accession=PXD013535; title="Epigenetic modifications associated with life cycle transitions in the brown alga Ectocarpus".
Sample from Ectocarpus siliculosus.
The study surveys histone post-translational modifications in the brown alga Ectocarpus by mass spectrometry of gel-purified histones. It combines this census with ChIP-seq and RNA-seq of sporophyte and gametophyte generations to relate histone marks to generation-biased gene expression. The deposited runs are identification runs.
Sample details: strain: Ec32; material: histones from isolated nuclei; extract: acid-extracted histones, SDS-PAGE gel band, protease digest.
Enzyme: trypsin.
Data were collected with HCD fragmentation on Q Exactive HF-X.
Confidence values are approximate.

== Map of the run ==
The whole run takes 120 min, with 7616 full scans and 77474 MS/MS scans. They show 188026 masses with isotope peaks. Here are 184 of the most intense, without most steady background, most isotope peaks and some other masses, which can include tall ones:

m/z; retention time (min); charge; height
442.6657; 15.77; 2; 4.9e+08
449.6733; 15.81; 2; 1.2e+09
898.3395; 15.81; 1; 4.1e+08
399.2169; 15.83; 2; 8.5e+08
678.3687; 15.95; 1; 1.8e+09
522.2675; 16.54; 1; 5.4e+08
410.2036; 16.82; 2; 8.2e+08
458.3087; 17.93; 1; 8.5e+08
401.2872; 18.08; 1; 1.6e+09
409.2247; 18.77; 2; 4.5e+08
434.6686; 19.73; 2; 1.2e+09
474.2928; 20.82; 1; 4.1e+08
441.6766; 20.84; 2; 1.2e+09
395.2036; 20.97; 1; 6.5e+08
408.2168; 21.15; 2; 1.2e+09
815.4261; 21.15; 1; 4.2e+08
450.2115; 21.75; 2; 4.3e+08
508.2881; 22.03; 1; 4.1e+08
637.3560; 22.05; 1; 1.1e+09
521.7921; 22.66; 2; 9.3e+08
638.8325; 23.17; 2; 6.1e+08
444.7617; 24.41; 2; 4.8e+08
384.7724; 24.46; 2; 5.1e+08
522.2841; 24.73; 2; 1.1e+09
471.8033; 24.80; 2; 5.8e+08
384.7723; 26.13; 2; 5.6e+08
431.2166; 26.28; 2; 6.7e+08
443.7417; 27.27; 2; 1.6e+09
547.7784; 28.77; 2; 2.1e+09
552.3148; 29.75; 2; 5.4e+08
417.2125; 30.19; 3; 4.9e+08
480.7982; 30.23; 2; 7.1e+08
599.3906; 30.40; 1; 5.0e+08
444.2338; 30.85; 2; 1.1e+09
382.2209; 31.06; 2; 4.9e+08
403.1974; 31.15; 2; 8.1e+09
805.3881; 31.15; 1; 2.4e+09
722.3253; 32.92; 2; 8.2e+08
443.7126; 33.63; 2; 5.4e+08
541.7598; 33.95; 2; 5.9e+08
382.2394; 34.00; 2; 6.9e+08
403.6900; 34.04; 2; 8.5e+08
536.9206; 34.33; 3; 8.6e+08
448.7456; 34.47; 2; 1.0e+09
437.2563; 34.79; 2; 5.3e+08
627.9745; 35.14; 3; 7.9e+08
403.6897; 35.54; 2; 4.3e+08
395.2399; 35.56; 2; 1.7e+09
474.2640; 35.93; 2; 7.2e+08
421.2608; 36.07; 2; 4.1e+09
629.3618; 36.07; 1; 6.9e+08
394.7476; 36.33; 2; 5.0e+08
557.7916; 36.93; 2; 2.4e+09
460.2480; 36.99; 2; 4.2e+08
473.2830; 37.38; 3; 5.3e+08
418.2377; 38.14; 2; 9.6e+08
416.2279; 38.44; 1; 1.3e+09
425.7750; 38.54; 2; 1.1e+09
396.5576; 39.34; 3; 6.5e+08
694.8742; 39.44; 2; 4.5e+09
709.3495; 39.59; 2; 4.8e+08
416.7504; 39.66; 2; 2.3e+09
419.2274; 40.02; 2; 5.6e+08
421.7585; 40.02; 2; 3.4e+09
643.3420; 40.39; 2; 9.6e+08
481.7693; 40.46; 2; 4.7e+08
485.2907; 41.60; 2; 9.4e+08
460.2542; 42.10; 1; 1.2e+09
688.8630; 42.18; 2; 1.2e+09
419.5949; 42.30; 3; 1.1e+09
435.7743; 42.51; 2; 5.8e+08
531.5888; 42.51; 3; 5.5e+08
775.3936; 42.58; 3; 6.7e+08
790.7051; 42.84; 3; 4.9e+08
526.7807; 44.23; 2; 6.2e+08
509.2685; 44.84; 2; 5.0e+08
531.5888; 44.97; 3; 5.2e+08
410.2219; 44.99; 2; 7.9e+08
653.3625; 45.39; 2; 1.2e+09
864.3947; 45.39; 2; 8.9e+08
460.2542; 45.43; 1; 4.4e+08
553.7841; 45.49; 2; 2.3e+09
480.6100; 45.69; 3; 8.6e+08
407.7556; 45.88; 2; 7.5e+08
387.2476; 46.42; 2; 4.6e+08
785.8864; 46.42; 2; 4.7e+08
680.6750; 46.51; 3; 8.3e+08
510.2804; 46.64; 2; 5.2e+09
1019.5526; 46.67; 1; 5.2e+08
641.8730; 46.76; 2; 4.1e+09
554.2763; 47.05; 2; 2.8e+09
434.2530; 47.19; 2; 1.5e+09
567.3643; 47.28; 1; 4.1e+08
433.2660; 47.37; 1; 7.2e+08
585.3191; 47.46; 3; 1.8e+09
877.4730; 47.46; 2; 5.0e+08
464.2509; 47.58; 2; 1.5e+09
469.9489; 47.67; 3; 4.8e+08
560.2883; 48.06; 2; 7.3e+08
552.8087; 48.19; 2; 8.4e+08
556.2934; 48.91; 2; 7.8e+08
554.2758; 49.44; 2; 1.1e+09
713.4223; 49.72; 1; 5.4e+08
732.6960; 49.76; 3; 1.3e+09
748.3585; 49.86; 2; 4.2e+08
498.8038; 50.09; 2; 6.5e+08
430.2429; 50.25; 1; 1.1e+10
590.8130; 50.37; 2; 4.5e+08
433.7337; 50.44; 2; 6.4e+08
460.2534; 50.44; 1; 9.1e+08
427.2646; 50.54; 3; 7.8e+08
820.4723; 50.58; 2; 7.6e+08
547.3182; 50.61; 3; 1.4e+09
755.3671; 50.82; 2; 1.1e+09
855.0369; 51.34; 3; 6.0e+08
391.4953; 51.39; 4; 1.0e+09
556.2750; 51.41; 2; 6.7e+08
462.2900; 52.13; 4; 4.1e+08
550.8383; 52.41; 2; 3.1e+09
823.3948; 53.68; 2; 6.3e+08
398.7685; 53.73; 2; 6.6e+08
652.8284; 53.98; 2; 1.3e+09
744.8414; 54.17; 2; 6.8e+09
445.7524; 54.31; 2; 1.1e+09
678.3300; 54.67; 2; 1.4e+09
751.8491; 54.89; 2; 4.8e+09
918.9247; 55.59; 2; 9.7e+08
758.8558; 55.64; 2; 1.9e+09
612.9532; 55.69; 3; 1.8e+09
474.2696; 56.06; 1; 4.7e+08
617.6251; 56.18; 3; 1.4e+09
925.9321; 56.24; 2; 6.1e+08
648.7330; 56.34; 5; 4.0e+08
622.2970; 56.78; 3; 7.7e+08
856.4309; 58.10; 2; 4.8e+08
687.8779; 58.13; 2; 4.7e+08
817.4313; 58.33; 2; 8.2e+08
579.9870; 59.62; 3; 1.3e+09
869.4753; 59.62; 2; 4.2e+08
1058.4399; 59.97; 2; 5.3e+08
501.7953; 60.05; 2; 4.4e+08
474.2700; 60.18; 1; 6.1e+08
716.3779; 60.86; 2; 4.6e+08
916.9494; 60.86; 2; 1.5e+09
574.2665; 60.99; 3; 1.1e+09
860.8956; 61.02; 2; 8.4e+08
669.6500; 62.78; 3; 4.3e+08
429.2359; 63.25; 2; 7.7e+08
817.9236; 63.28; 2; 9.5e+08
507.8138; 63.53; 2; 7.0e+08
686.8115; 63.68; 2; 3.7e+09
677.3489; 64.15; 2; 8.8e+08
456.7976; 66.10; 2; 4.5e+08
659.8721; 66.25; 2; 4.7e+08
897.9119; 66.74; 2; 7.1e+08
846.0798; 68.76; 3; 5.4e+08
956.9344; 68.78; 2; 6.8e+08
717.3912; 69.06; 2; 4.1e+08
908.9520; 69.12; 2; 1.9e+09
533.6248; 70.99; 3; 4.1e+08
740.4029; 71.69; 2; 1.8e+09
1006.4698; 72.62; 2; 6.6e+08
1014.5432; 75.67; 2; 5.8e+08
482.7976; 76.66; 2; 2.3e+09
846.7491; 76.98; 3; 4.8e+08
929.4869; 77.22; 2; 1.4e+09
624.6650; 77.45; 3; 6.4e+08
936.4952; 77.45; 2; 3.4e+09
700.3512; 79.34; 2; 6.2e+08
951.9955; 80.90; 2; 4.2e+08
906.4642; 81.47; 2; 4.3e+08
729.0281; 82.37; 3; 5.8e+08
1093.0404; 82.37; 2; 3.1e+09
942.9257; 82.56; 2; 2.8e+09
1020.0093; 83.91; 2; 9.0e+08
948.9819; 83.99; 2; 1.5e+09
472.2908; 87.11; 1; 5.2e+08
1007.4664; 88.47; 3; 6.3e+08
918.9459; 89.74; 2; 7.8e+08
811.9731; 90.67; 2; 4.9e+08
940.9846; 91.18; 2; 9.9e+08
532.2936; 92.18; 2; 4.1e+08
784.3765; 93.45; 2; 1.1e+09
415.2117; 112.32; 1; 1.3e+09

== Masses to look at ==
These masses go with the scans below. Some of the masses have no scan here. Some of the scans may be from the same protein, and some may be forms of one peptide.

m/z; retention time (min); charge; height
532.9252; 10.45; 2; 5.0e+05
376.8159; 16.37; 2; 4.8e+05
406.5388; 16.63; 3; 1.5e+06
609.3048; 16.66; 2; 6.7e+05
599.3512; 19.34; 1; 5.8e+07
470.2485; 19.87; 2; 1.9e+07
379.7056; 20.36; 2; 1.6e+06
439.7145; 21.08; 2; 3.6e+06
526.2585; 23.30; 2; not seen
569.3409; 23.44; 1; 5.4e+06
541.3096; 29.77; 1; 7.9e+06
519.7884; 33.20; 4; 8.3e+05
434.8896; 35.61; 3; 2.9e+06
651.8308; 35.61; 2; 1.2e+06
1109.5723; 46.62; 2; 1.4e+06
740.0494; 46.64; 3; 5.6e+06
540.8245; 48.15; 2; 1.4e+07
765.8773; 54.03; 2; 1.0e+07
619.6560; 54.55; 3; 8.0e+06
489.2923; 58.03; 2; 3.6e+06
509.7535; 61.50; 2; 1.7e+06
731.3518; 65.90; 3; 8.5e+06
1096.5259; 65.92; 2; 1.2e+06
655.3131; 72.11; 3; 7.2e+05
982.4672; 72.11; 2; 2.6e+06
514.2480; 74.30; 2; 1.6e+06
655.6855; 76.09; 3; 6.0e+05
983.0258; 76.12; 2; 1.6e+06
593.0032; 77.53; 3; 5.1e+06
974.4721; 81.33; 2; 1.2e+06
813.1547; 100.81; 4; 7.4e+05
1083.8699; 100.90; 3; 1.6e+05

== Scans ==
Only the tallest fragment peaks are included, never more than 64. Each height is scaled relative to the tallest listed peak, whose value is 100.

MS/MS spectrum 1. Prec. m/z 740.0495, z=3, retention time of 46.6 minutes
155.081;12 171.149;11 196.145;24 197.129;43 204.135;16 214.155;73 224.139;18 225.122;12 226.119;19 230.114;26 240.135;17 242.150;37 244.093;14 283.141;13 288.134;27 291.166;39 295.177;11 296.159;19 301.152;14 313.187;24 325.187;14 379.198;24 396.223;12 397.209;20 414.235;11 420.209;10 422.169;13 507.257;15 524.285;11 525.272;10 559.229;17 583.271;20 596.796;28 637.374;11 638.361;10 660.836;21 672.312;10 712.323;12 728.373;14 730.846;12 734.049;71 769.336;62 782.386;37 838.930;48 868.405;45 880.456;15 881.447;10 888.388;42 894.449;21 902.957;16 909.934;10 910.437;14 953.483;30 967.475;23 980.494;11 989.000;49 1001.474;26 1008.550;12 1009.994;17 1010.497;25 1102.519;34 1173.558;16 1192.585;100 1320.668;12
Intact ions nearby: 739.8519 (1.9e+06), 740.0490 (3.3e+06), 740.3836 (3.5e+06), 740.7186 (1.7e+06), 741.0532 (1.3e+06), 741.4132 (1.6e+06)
Interpreted peaks:
204.135  y2
291.166  y3
420.209  y4
583.271  y5
769.336  y7
868.405  y8
967.475  y9
1192.585  y11
596.796  y11++
1320.668  y12
782.386  y14++
838.930  y15++
902.957  y16++
953.483  y17++
989.000  y18++
242.150  b2
313.187  b3
414.235  b4
894.449  y16-NH3++
980.494  y18-NH3++
224.139  b2-H2O
225.122  b2-NH3
295.177  b3-H2O
296.159  b3-NH3
396.223  b4-H2O
397.209  b4-NH3
524.285  b5-H2O
525.272  b5-NH3
880.456  b8-H2O
1008.550  b9-H2O
214.155  a2
734.049  parent-H2O+++
226.119  int. PQ
230.114  int. TQ
244.093  int. NE
283.141  int. ATQ-H2O
301.152  int. ATQ
325.187  int. PQV
What it could be:
* QLATQINEKPQVVGEYESGK (0.99)

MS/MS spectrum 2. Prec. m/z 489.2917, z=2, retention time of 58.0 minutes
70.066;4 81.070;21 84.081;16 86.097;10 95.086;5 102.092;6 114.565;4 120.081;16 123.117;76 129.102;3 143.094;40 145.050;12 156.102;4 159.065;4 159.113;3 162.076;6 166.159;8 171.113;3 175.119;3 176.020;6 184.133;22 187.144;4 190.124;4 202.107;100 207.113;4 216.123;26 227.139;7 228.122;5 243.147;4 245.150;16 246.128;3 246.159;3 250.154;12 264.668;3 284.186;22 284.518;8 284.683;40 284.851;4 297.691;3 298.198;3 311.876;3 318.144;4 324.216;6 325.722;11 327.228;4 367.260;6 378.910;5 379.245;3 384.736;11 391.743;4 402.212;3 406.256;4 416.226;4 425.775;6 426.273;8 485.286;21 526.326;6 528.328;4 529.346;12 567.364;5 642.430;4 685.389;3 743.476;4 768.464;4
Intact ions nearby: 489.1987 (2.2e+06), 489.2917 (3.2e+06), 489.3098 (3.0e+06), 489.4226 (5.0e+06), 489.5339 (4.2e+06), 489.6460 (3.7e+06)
Interpreted peaks:
175.119  y1
246.159  y2
529.346  y5
642.430  y6
743.476  y7
318.144  b3-H2O
207.113  a2
86.097  imm L/I
120.081  imm F
What it could be:
* FSTIGIIAR (0.90)

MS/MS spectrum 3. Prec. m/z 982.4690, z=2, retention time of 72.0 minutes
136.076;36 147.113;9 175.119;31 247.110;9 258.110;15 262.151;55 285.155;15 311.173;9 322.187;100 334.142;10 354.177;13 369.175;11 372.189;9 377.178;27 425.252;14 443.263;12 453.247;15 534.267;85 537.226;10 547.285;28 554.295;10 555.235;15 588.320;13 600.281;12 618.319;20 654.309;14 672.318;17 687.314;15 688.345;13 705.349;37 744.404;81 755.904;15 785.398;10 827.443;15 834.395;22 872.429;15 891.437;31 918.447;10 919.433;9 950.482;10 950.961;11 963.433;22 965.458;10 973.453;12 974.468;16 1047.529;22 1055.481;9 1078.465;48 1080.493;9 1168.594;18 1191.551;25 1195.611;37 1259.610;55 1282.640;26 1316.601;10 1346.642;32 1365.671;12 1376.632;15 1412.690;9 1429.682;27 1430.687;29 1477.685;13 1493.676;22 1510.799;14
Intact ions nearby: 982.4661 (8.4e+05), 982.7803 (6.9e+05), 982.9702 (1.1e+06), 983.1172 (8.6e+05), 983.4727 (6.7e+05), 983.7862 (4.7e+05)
Interpreted peaks:
175.119  y1
322.187  y2
534.267  y4
744.404  y6
891.437  y7
1047.529  y9
1259.610  y11
1346.642  y12
1493.676  y13
285.155  b4
372.189  b5
827.443  y7-CH4SO
1195.611  y11-CH4SO
1282.640  y12-CH4SO
1429.682  y13-CH4SO
354.177  b5-H2O
453.247  b6-H2O
554.295  b7-CH4SO
600.281  b7-H2O
687.314  b8-H2O
1055.481  b12-H2O
973.453  parent-H2O++
247.110  int. VM[+15.9949]
334.142  int. SVM[+15.9949]
369.175  int. PDGV
1430.687  y13-CH4SO iso1
What it could be:
* GGLGSVM[+15.9949]SPDGVM[+15.9949]PLPDFR (0.99)

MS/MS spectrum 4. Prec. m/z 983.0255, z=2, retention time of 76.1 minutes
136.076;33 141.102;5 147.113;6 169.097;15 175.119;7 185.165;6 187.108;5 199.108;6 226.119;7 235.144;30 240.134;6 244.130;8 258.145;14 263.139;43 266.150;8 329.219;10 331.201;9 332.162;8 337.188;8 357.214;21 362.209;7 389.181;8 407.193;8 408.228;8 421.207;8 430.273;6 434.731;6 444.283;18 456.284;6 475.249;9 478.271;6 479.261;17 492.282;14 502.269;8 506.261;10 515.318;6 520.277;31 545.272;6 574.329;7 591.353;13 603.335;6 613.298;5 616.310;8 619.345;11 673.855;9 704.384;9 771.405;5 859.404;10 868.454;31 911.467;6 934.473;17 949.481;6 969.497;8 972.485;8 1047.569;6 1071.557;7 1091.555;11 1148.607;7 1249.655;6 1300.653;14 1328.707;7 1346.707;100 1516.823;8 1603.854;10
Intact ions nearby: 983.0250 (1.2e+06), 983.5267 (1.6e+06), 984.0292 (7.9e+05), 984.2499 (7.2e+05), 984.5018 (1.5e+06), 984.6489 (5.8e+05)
Interpreted peaks:
147.113  y1
603.335  y5
704.384  y6
934.473  y8
1148.607  y10
1249.655  y11
1346.707  y12
673.855  y12++
1516.823  y14
1603.854  y15
263.139  b2
362.209  b3
506.261  b5
619.345  b6
258.145  y2-H2O
357.214  y3-H2O
1328.707  y12-H2O
235.144  a2
591.353  a6
169.097  int. VS-H2O
187.108  int. VS
199.108  int. PT
226.119  int. VSG-H2O
244.130  int. VSG
407.193  int. YVSG
136.076  imm Y
What it could be:
* VYVSGLPTTITETDLVEK (0.99)

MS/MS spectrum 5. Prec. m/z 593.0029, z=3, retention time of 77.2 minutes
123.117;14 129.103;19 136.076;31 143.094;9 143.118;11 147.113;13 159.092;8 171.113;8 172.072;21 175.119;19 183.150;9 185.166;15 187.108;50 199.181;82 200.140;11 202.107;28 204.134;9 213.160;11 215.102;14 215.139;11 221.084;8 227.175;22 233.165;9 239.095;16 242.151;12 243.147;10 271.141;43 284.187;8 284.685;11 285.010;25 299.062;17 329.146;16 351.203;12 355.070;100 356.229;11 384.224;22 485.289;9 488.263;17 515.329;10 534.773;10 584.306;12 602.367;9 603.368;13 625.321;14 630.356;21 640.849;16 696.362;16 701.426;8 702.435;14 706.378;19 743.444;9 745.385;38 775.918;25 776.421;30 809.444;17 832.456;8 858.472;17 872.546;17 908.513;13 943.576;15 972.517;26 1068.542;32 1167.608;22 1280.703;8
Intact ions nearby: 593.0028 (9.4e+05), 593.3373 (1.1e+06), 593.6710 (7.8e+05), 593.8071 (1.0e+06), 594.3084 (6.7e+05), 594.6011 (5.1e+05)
Interpreted peaks: no assignments
What it could be: none found
Some peaks fit a peptide that may have been co-isolated: DVNLDDLLNR/2 at m/z 593.81, with y1 175.119, b2 215.102, b3 329.146, y4 515.329, y5 630.356, y6 745.385, y7 858.472, y8 972.517

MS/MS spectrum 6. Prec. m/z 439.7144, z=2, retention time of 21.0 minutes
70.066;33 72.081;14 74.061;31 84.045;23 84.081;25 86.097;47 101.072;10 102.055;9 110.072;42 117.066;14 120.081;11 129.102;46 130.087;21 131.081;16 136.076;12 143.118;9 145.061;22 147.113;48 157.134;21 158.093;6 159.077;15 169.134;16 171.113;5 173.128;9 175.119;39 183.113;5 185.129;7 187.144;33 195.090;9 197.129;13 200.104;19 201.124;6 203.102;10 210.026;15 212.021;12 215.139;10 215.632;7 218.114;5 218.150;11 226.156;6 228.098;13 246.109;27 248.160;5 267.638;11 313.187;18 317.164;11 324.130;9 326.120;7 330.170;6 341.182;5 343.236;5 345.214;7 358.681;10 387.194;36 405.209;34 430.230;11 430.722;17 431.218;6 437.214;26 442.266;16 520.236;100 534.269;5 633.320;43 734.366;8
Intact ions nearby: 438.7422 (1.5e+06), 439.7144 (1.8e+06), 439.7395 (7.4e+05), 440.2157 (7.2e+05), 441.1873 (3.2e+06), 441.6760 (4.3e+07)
Interpreted peaks:
175.119  y1
405.209  y3
520.236  y4
633.320  y5
317.164  y5++
734.366  y6
145.061  b2
246.109  b3
158.093  y1-NH3
358.681  y6-H2O++
228.098  b3-H2O
341.182  b4-H2O
117.066  a2
218.114  a3
74.061  imm T
84.045  imm E-H2O
86.097  imm L/I
102.055  imm E
What it could be:
* SGTLDTER (0.99)
Another precursor seems to contribute: HGEIPPTK/2 at m/z 439.74, with y1 147.113, b2 195.090, y2 248.160, b3 324.130, y3 345.214, b4 437.214, y4 442.266, b5 534.269

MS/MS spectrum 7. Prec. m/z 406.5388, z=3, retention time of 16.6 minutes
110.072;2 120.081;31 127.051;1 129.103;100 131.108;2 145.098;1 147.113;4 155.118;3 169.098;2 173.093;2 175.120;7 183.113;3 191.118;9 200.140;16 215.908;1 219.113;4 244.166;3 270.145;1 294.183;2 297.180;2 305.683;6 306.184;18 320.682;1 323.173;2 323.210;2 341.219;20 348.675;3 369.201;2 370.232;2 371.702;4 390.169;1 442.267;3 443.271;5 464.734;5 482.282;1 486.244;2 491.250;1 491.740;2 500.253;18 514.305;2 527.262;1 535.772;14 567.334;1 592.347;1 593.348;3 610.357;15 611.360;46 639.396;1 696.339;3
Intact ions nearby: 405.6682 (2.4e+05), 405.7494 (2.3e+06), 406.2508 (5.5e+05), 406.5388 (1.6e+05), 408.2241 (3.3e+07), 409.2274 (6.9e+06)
Interpreted peaks:
175.120  y1
486.244  y4
371.702  y6++
464.734  y8++
500.253  y9++
535.772  y10++
219.113  b2
491.250  y9-H2O++
491.740  y9-NH3++
527.262  y10-NH3++
191.118  a2
110.072  imm H
120.081  imm F
What it could be:
* FAAGENK[+14.0157]SSHR (0.85)

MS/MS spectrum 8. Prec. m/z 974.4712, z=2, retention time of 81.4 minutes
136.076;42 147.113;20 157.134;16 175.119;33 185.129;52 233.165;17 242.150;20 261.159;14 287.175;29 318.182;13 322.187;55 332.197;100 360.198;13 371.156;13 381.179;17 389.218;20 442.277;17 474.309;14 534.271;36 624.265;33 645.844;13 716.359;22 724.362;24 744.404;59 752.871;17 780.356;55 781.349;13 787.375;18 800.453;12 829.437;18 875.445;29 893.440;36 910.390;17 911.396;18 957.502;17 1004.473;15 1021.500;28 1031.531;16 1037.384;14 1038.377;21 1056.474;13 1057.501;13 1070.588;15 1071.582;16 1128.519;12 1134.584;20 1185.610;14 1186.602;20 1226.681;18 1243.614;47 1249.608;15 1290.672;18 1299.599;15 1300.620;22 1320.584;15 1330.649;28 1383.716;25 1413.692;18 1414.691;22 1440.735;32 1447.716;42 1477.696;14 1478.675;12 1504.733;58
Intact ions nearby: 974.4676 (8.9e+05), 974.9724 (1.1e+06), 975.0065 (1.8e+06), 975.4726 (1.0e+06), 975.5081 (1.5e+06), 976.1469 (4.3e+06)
Compared with scan 3, this peptide measures about 16.00 Da lighter. The peaks in common include that scan's y1, y2, y4 and y6. Moved by the same mass: that scan's y7 to 875.445, y9 to 1031.531, y11 to 1243.614, y12 to 1330.649.
Interpreted peaks:
175.119  y1
322.187  y2
534.271  y4
744.404  y6
875.445  y7
1031.531  y9
1243.614  y11
1330.649  y12
1413.692  y13-CH4SO
1414.691  y13-CH4SO iso1
What it could be:
* GGLGSVM[+15.9949]SPDGVMPLPDFR (0.99)
Another precursor seems to contribute: ALFLGPTDIQLGVNESM[+15.9949]K/2 at m/z 975.01, with y1 147.113, b2 185.129, b3 332.197, y3 381.179, y5 624.265, y7 780.356, y8 893.440, y9 1021.500, y10 1134.584, b12 1226.681, y11 1249.608, y13 1447.716, y14 1504.733

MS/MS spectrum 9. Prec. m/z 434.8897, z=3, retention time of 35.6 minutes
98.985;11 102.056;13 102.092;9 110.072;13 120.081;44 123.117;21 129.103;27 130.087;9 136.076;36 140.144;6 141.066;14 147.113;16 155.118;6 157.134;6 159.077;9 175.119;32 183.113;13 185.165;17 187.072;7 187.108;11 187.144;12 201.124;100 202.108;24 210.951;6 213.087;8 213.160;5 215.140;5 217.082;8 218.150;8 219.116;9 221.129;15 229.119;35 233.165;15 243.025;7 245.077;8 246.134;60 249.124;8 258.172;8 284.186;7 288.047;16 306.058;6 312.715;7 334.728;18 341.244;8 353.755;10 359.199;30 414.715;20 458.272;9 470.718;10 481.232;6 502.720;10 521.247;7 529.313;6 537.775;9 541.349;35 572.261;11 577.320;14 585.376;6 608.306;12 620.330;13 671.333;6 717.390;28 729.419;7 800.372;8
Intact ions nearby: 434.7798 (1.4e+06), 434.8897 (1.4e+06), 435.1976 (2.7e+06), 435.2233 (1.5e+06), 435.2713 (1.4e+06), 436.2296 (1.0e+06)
Interpreted peaks:
147.113  y1
717.390  y6
359.199  y6++
481.232  y8++
537.775  y9++
229.119  b2
129.103  y1-H2O
130.087  y1-NH3
414.715  y7-H2O++
201.124  a2
102.056  imm E
What it could be:
* DLLDEPSTERK (0.99)

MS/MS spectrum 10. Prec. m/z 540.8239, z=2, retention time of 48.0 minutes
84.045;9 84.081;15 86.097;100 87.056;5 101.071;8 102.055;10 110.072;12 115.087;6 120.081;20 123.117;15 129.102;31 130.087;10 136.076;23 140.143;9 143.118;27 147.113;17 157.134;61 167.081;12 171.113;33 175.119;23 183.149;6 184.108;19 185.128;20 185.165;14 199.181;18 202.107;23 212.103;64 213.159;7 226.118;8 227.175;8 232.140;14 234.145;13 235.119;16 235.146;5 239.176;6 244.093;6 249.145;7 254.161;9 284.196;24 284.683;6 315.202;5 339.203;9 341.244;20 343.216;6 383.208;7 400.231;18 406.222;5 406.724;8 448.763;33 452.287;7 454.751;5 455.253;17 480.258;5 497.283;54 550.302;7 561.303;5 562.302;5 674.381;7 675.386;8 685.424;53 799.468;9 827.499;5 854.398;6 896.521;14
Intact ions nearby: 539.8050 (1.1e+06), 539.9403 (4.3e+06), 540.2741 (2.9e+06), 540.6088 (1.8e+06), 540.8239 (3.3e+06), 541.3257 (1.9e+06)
Interpreted peaks:
147.113  y1
234.145  y2
685.424  y6
343.216  y6++
799.468  y7
896.521  y8
448.763  y8++
185.128  b2
129.102  y1-H2O
130.087  y1-NH3
157.134  a2
339.203  int. PQL
452.287  int. PQLI
550.302  int. PNPQL
84.045  imm Q-NH3
84.081  imm K-NH3
86.097  imm L/I
87.056  imm N
101.071  imm Q
What it could be:
* AIPNPQLISK (0.99)

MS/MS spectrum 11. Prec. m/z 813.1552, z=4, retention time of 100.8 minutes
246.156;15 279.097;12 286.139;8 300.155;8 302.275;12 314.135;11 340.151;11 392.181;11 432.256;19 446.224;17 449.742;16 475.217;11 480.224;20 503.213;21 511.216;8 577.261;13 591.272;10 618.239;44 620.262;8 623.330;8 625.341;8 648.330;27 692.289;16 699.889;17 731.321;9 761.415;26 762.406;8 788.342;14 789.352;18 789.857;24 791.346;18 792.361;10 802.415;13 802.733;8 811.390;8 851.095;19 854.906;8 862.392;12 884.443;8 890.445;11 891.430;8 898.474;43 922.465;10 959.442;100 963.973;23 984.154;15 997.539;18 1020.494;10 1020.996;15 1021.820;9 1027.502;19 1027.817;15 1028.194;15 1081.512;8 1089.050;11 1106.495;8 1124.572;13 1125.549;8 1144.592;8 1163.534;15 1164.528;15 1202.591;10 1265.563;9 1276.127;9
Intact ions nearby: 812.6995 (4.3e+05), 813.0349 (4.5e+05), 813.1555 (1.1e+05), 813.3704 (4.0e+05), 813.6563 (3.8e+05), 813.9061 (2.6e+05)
Interpreted peaks:
432.256  y4
648.330  y6
761.415  y7
898.474  y8
449.742  y8++
997.539  y9
1144.592  y10
623.330  y11++
811.390  y14++
854.906  y15++
890.445  y16++
963.973  y17++
1020.494  y18++
1089.050  y19++
1124.572  y20++
1202.591  y22++
1276.127  y23++
851.095  y23+++
984.154  y27+++
300.155  b3
1020.996  y18++ iso1
What it could be:
* VAEGENVFGVAHIFASFNDTFVHITDLSGR (0.99)

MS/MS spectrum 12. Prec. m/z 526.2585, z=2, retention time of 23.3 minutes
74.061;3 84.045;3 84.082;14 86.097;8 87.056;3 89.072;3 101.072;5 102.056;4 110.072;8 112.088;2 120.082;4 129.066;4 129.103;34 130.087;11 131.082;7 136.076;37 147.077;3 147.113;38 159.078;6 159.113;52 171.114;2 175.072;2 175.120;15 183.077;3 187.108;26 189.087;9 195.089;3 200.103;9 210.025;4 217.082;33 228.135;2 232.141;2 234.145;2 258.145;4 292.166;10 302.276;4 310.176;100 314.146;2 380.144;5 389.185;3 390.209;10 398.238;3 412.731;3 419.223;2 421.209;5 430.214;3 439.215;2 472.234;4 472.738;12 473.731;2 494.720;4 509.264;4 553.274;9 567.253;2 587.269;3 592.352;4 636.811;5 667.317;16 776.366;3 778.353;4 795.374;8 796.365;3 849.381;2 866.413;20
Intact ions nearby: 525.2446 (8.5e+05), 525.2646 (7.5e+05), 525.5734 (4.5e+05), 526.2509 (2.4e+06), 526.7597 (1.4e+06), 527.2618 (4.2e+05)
Interpreted peaks: no assignments
What it could be: no peptide assigned

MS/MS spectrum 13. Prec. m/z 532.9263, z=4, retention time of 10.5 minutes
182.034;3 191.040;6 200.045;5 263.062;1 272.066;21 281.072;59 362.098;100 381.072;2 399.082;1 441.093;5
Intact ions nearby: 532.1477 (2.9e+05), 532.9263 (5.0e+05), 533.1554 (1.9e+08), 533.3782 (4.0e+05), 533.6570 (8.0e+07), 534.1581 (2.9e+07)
Interpreted peaks: no assignments
What it could be: no confident match

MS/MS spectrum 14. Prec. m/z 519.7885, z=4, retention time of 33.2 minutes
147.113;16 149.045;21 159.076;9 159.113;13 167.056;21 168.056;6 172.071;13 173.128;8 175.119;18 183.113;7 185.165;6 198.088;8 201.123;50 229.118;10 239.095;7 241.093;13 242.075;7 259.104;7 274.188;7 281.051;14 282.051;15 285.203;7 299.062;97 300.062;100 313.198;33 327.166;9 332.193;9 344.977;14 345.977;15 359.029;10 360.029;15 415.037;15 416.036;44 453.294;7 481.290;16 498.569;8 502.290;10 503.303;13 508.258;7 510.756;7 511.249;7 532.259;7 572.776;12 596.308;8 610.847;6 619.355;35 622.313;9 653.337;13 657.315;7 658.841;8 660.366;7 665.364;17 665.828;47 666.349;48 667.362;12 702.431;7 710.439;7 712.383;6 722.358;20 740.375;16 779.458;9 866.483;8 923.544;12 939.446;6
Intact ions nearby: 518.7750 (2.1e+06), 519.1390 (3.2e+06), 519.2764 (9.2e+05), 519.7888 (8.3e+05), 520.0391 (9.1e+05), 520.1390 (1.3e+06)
Interpreted peaks: no assignments
What it could be: no peptide assigned

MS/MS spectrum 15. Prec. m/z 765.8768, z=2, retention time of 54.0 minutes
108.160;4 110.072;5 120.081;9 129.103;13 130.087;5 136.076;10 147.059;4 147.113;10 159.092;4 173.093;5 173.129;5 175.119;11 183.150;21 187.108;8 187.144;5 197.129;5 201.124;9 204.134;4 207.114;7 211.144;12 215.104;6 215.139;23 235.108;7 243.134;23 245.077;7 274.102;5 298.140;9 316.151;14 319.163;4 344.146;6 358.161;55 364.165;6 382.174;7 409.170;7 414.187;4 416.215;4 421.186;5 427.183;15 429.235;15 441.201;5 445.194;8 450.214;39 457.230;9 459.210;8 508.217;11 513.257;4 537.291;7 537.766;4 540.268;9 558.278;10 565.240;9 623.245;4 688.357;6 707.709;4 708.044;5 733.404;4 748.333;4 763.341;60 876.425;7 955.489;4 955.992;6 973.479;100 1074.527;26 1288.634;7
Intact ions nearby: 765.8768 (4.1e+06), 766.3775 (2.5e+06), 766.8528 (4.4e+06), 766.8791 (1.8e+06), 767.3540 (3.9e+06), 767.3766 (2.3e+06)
Interpreted peaks:
175.119  y1
450.214  y3
565.240  y4
763.341  y6
382.174  y6++
876.425  y7
973.479  y8
1074.527  y9
537.766  y9++
1288.634  y11
243.134  b2
358.161  b3
457.230  b4
558.278  b5
540.268  b5-H2O
215.139  a2
429.235  a4
173.129  int. VT-CO
183.150  int. PI-CO
187.108  int. DV-CO
201.124  int. VT
211.144  int. PI
215.104  int. DV
245.077  int. ED
298.140  int. DVT-H2O
316.151  int. DVT
344.146  int. EDV
445.194  int. EDVT
What it could be:
* IEDVTPIPTDC[+71.0371]TR (0.75)

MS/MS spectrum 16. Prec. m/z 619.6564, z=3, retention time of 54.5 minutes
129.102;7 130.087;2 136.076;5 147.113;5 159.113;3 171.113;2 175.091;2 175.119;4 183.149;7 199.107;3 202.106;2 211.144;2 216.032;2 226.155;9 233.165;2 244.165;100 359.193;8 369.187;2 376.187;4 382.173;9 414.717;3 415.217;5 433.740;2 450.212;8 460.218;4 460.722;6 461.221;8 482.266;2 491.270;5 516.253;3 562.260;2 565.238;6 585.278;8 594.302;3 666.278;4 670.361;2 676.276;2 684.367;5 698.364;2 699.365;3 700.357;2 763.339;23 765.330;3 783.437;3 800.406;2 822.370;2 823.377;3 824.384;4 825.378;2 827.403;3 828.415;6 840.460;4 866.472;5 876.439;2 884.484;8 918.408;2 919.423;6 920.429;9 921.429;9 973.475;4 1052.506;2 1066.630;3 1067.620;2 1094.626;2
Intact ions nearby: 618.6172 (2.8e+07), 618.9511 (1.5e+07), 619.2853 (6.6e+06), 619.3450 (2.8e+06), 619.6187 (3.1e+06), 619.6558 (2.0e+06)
Interpreted peaks:
175.119  y1
450.212  y3
565.238  y4
666.278  y5
763.339  y6
382.173  y6++
973.475  y8
171.113  b2
684.367  b6
783.437  b7
884.484  b8
491.270  b9++
1094.626  b10
866.472  b8-H2O
433.740  b8-H2O++
482.266  b9-H2O++
1066.630  a10
What it could be:
* IGRIEDVTPIPTDC[+71.0371]TR (0.75)

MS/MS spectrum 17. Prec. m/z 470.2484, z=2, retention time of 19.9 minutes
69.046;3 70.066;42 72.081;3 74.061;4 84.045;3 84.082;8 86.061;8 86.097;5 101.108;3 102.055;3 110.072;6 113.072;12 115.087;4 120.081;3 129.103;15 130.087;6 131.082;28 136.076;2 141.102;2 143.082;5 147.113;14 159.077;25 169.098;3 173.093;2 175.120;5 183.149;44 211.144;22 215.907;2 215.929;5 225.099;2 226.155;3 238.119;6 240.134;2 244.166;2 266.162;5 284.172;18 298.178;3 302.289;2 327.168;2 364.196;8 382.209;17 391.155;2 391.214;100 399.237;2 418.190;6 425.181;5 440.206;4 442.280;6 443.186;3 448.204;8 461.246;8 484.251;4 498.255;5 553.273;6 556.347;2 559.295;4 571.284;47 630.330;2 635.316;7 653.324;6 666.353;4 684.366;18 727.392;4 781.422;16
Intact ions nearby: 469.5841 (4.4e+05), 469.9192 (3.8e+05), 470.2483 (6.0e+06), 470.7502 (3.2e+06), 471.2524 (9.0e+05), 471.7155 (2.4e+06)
Interpreted peaks: no assignments
What it could be: unidentified

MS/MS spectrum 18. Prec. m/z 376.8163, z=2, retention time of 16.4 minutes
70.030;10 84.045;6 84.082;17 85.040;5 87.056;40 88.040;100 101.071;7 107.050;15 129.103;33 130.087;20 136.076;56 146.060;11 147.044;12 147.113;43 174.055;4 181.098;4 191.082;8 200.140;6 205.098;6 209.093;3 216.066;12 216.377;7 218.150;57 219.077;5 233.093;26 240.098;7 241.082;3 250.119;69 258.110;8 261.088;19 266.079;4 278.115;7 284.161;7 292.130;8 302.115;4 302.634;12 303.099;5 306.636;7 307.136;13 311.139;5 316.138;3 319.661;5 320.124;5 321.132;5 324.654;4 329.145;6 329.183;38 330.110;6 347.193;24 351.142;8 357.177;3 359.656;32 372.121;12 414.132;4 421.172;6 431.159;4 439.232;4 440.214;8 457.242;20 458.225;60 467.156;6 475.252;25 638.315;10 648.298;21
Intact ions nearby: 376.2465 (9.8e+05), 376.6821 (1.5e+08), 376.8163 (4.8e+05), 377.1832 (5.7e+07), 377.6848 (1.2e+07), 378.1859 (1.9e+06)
Interpreted peaks: no assignments
What it could be: not identified

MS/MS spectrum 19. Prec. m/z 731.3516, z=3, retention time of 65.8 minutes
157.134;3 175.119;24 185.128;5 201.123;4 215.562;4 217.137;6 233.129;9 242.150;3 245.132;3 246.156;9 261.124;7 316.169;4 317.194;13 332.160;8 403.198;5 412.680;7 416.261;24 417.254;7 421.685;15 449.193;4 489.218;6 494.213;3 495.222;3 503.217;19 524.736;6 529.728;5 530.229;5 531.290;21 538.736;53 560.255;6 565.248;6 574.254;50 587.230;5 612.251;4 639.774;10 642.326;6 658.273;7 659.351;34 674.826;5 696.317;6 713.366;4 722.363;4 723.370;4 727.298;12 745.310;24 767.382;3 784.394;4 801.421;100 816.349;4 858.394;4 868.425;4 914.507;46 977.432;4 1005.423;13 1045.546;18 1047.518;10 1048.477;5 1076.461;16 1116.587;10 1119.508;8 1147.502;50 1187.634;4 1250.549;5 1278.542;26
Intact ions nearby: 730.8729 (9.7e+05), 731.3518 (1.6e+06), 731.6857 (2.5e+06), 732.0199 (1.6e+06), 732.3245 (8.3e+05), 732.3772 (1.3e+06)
Interpreted peaks:
175.119  y1
246.156  y2
317.194  y3
416.261  y4
531.290  y5
659.351  y6
801.421  y8
914.507  y9
1045.546  y10
1116.587  y11
658.273  b6
745.310  b7
421.685  b8++
1005.423  b9
503.217  b9++
1076.461  b10
538.736  b10++
1147.502  b11
574.254  b11++
1278.542  b12
639.774  b12++
696.317  b13++
642.326  y6-NH3
784.394  y8-NH3
727.298  b7-H2O
412.680  b8-H2O++
494.213  b9-H2O++
529.728  b10-H2O++
565.248  b11-H2O++
977.432  a9
1119.508  a11
1250.549  a12
157.134  int. LA-CO
185.128  int. LA
217.137  int. ML-CO
233.129  int. PY-CO
242.150  int. VAA
245.132  int. ML
261.124  int. PY
316.169  int. AML
332.160  int. PYA
403.198  int. PYAA
530.229  b10-H2O++ iso1
What it could be:
* ADRDEASPYAAMLAAQDVAAR (0.99)

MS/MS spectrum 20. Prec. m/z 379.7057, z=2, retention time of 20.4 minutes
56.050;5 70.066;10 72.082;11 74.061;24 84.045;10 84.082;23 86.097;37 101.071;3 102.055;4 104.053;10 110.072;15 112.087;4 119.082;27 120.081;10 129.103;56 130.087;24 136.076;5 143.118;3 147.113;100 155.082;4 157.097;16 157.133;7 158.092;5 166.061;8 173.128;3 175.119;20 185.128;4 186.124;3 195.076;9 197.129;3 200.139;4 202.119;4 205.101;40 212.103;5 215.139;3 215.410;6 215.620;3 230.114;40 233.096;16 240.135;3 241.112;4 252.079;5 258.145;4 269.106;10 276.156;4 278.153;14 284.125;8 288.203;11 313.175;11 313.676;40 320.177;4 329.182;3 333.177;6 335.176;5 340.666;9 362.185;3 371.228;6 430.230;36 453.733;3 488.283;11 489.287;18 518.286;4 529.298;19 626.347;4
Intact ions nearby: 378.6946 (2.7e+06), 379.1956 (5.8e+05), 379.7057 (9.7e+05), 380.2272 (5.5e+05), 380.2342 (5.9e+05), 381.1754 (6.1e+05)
Interpreted peaks:
147.113  y1
276.156  y2
333.177  y3
430.230  y4
215.620  y4++
529.298  y5
230.114  b2
329.182  b3
129.103  y1-H2O
130.087  y1-NH3
258.145  y2-H2O
320.177  y6-H2O++
212.103  b2-H2O
74.061  a1
202.119  a2
284.125  int. PGE
70.066  imm P
72.082  imm V
84.045  imm E-H2O
84.082  imm K-NH3
101.071  imm Q
102.055  imm E
What it could be:
* TQVPGEK (0.98)

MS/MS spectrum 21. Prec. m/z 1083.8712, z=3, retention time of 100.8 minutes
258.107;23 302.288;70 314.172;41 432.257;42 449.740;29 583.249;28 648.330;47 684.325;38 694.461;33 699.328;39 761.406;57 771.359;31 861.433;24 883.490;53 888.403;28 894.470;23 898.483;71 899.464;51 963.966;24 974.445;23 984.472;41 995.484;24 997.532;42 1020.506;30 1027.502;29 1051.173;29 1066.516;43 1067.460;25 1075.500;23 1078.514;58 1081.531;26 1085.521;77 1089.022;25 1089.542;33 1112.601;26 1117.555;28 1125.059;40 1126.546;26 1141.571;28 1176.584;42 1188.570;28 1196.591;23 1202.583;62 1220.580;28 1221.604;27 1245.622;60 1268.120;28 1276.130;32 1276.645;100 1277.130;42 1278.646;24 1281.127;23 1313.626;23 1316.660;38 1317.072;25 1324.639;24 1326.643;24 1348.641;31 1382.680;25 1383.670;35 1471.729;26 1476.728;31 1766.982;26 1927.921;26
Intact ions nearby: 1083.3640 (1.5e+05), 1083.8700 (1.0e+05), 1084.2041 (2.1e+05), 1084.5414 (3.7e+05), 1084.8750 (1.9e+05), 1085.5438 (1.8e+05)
Same neutral mass as scan 11, in a different charge state and at about the same time. Recurring here: that scan's y7, y8, y8++, y9, y17++, y18++, y22++ and y23++.
Interpreted peaks:
432.257  y4
648.330  y6
761.406  y7
898.483  y8
449.740  y8++
997.532  y9
963.966  y17++
1020.506  y18++
1089.022  y19++
1202.583  y22++
1276.130  y23++
1382.680  y25++
699.328  b7
1176.584  b22++
1316.660  y24-H2O++
984.472  b10-H2O
258.107  int. AEG
What it could be:
* VAEGENVFGVAHIFASFNDTFVHITDLSGR (0.90)

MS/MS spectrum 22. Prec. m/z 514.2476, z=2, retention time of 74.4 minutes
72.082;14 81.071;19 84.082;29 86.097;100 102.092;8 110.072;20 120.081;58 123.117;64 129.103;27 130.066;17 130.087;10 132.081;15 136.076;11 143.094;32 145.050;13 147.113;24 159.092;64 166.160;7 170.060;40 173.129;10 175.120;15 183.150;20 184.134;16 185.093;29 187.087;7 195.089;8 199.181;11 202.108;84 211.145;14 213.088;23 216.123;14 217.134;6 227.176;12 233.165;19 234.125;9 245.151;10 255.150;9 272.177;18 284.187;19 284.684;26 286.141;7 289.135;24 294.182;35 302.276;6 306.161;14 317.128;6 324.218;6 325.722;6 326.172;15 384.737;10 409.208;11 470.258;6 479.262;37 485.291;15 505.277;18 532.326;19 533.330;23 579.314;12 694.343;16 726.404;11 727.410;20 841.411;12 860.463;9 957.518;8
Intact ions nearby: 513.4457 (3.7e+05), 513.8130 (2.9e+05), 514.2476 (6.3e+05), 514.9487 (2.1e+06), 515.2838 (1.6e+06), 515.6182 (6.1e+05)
Interpreted peaks:
147.113  y1
294.182  y2
409.208  y3
579.314  y5
694.343  y6
841.411  y7
129.103  y1-H2O
130.087  y1-NH3
306.161  a2
286.141  int. DGI
84.082  imm K-NH3
86.097  imm L/I
120.081  imm F
159.092  imm W
What it could be:
* WFDGIDFK (0.99)

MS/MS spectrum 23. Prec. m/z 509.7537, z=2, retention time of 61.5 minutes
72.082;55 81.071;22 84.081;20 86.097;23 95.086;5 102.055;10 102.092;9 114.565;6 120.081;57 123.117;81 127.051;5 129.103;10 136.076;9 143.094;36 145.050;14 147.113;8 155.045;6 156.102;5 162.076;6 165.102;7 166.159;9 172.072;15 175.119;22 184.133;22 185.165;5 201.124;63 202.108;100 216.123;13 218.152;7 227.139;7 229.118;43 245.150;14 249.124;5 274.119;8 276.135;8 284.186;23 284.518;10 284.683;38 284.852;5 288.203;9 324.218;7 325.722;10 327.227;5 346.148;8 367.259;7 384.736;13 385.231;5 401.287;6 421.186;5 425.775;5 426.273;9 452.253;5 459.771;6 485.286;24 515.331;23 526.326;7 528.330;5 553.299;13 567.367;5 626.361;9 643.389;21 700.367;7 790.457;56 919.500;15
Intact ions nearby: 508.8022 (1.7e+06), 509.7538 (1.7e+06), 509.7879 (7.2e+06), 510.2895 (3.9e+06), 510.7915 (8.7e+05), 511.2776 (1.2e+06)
Interpreted peaks:
147.113  y1
218.152  y2
452.253  y4
553.299  y5
700.367  y6
172.072  b2
129.103  y1-H2O
201.124  y2-NH3
155.045  b2-NH3
84.081  imm K-NH3
120.081  imm F
What it could be:
* GNFFTSFAK (0.99)
Another precursor seems to contribute: VEFQNLLR/2 at m/z 509.79, with y1 175.119, b2 229.118, y2 288.203, y3 401.287, y4 515.331, y5 643.389, y6 790.457, y7 919.500

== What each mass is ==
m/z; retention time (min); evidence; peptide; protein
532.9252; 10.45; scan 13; not assigned; -
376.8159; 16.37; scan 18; not assigned; -
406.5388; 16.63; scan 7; FAAGENK[+14.0157]SSHR; Flagellar associated protein, transcriptional coactivator-like protein (D8LR14)
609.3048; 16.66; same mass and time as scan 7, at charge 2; FAAGENK[+14.0157]SSHR; Flagellar associated protein, transcriptional coactivator-like protein (D8LR14)
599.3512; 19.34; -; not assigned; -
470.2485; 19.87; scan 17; not assigned; -
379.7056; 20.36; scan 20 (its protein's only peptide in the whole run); TQVPGEK; Uncharacterized protein (D8LQV9) (rests on one peptide)
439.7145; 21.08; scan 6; SGTLDTER; Flagellar associated protein, transcriptional coactivator-like protein (D8LR14)
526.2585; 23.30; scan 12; not assigned; -
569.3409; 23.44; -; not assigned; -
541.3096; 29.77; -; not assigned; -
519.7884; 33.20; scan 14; not assigned; -
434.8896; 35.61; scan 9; DLLDEPSTERK; Uncharacterized protein (D8LNR0)
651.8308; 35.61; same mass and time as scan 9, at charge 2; DLLDEPSTERK; Uncharacterized protein (D8LNR0)
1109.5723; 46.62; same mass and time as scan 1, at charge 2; QLATQINEKPQVVGEYESGK; Flagellar associated protein, transcriptional coactivator-like protein (D8LR14)
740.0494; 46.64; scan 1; QLATQINEKPQVVGEYESGK; Flagellar associated protein, transcriptional coactivator-like protein (D8LR14)
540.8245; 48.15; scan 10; AIPNPQLISK; Flagellar associated protein, transcriptional coactivator-like protein (D8LR14)
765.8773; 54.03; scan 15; IEDVTPIPTDC[+71.0371]TR (uncertain); 40S ribosomal protein S14 (D7FYS4), if the peptide is right
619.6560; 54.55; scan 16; IGRIEDVTPIPTDC[+71.0371]TR (uncertain); 40S ribosomal protein S14 (D7FYS4), if the peptide is right
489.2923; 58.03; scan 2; FSTIGIIAR; RRM domain-containing protein (D8LIQ1)
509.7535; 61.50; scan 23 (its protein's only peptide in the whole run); GNFFTSFAK; Uncharacterized protein (D7FKD1) (rests on one peptide)
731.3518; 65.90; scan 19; ADRDEASPYAAMLAAQDVAAR; 40S ribosomal protein S14 (D7FYS4)
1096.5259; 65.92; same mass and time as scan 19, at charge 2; ADRDEASPYAAMLAAQDVAAR; 40S ribosomal protein S14 (D7FYS4)
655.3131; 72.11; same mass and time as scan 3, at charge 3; GGLGSVM[+15.9949]SPDGVM[+15.9949]PLPDFR; Uncharacterized protein (D8LNR0)
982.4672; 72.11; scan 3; GGLGSVM[+15.9949]SPDGVM[+15.9949]PLPDFR; Uncharacterized protein (D8LNR0)
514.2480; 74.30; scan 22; WFDGIDFK; RRM domain-containing protein (D8LIQ1)
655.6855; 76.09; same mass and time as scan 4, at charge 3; VYVSGLPTTITETDLVEK; RRM domain-containing protein (D8LIQ1)
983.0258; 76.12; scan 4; VYVSGLPTTITETDLVEK; RRM domain-containing protein (D8LIQ1)
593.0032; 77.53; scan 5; not assigned; -
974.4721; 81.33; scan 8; GGLGSVM[+15.9949]SPDGVMPLPDFR; Uncharacterized protein (D8LNR0)
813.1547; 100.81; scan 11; VAEGENVFGVAHIFASFNDTFVHITDLSGR; 40S ribosomal protein S14 (D7FYS4)
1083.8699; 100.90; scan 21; VAEGENVFGVAHIFASFNDTFVHITDLSGR; 40S ribosomal protein S14 (D7FYS4)

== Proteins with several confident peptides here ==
- Scans 1, 6, 7 and 10: 4 peptides of Flagellar associated protein, transcriptional coactivator-like protein (Esi_0061_0121, D8LR14). These scans cover residues 32-39, 41-51 and 92-121 of its 139 residues.
- Scans 2, 4 and 22: 3 peptides of RRM domain-containing protein (Esi_0222_0009, D8LIQ1). These scans cover residues 61-87 and 133-140 of its 158 residues.
- Scans 3, 8 and 9: 2 peptides of Uncharacterized protein (Esi_0005_0142, D8LNR0). These scans cover residues 174-184 and 209-227 of its 402 residues.
- Scans 11, 19 and 21: 2 peptides of 40S ribosomal protein S14 (Esi_0035_0030, D7FYS4). These scans cover residues 21-50 and 64-84 of its 151 residues. Scans 15 and 16 may belong here too.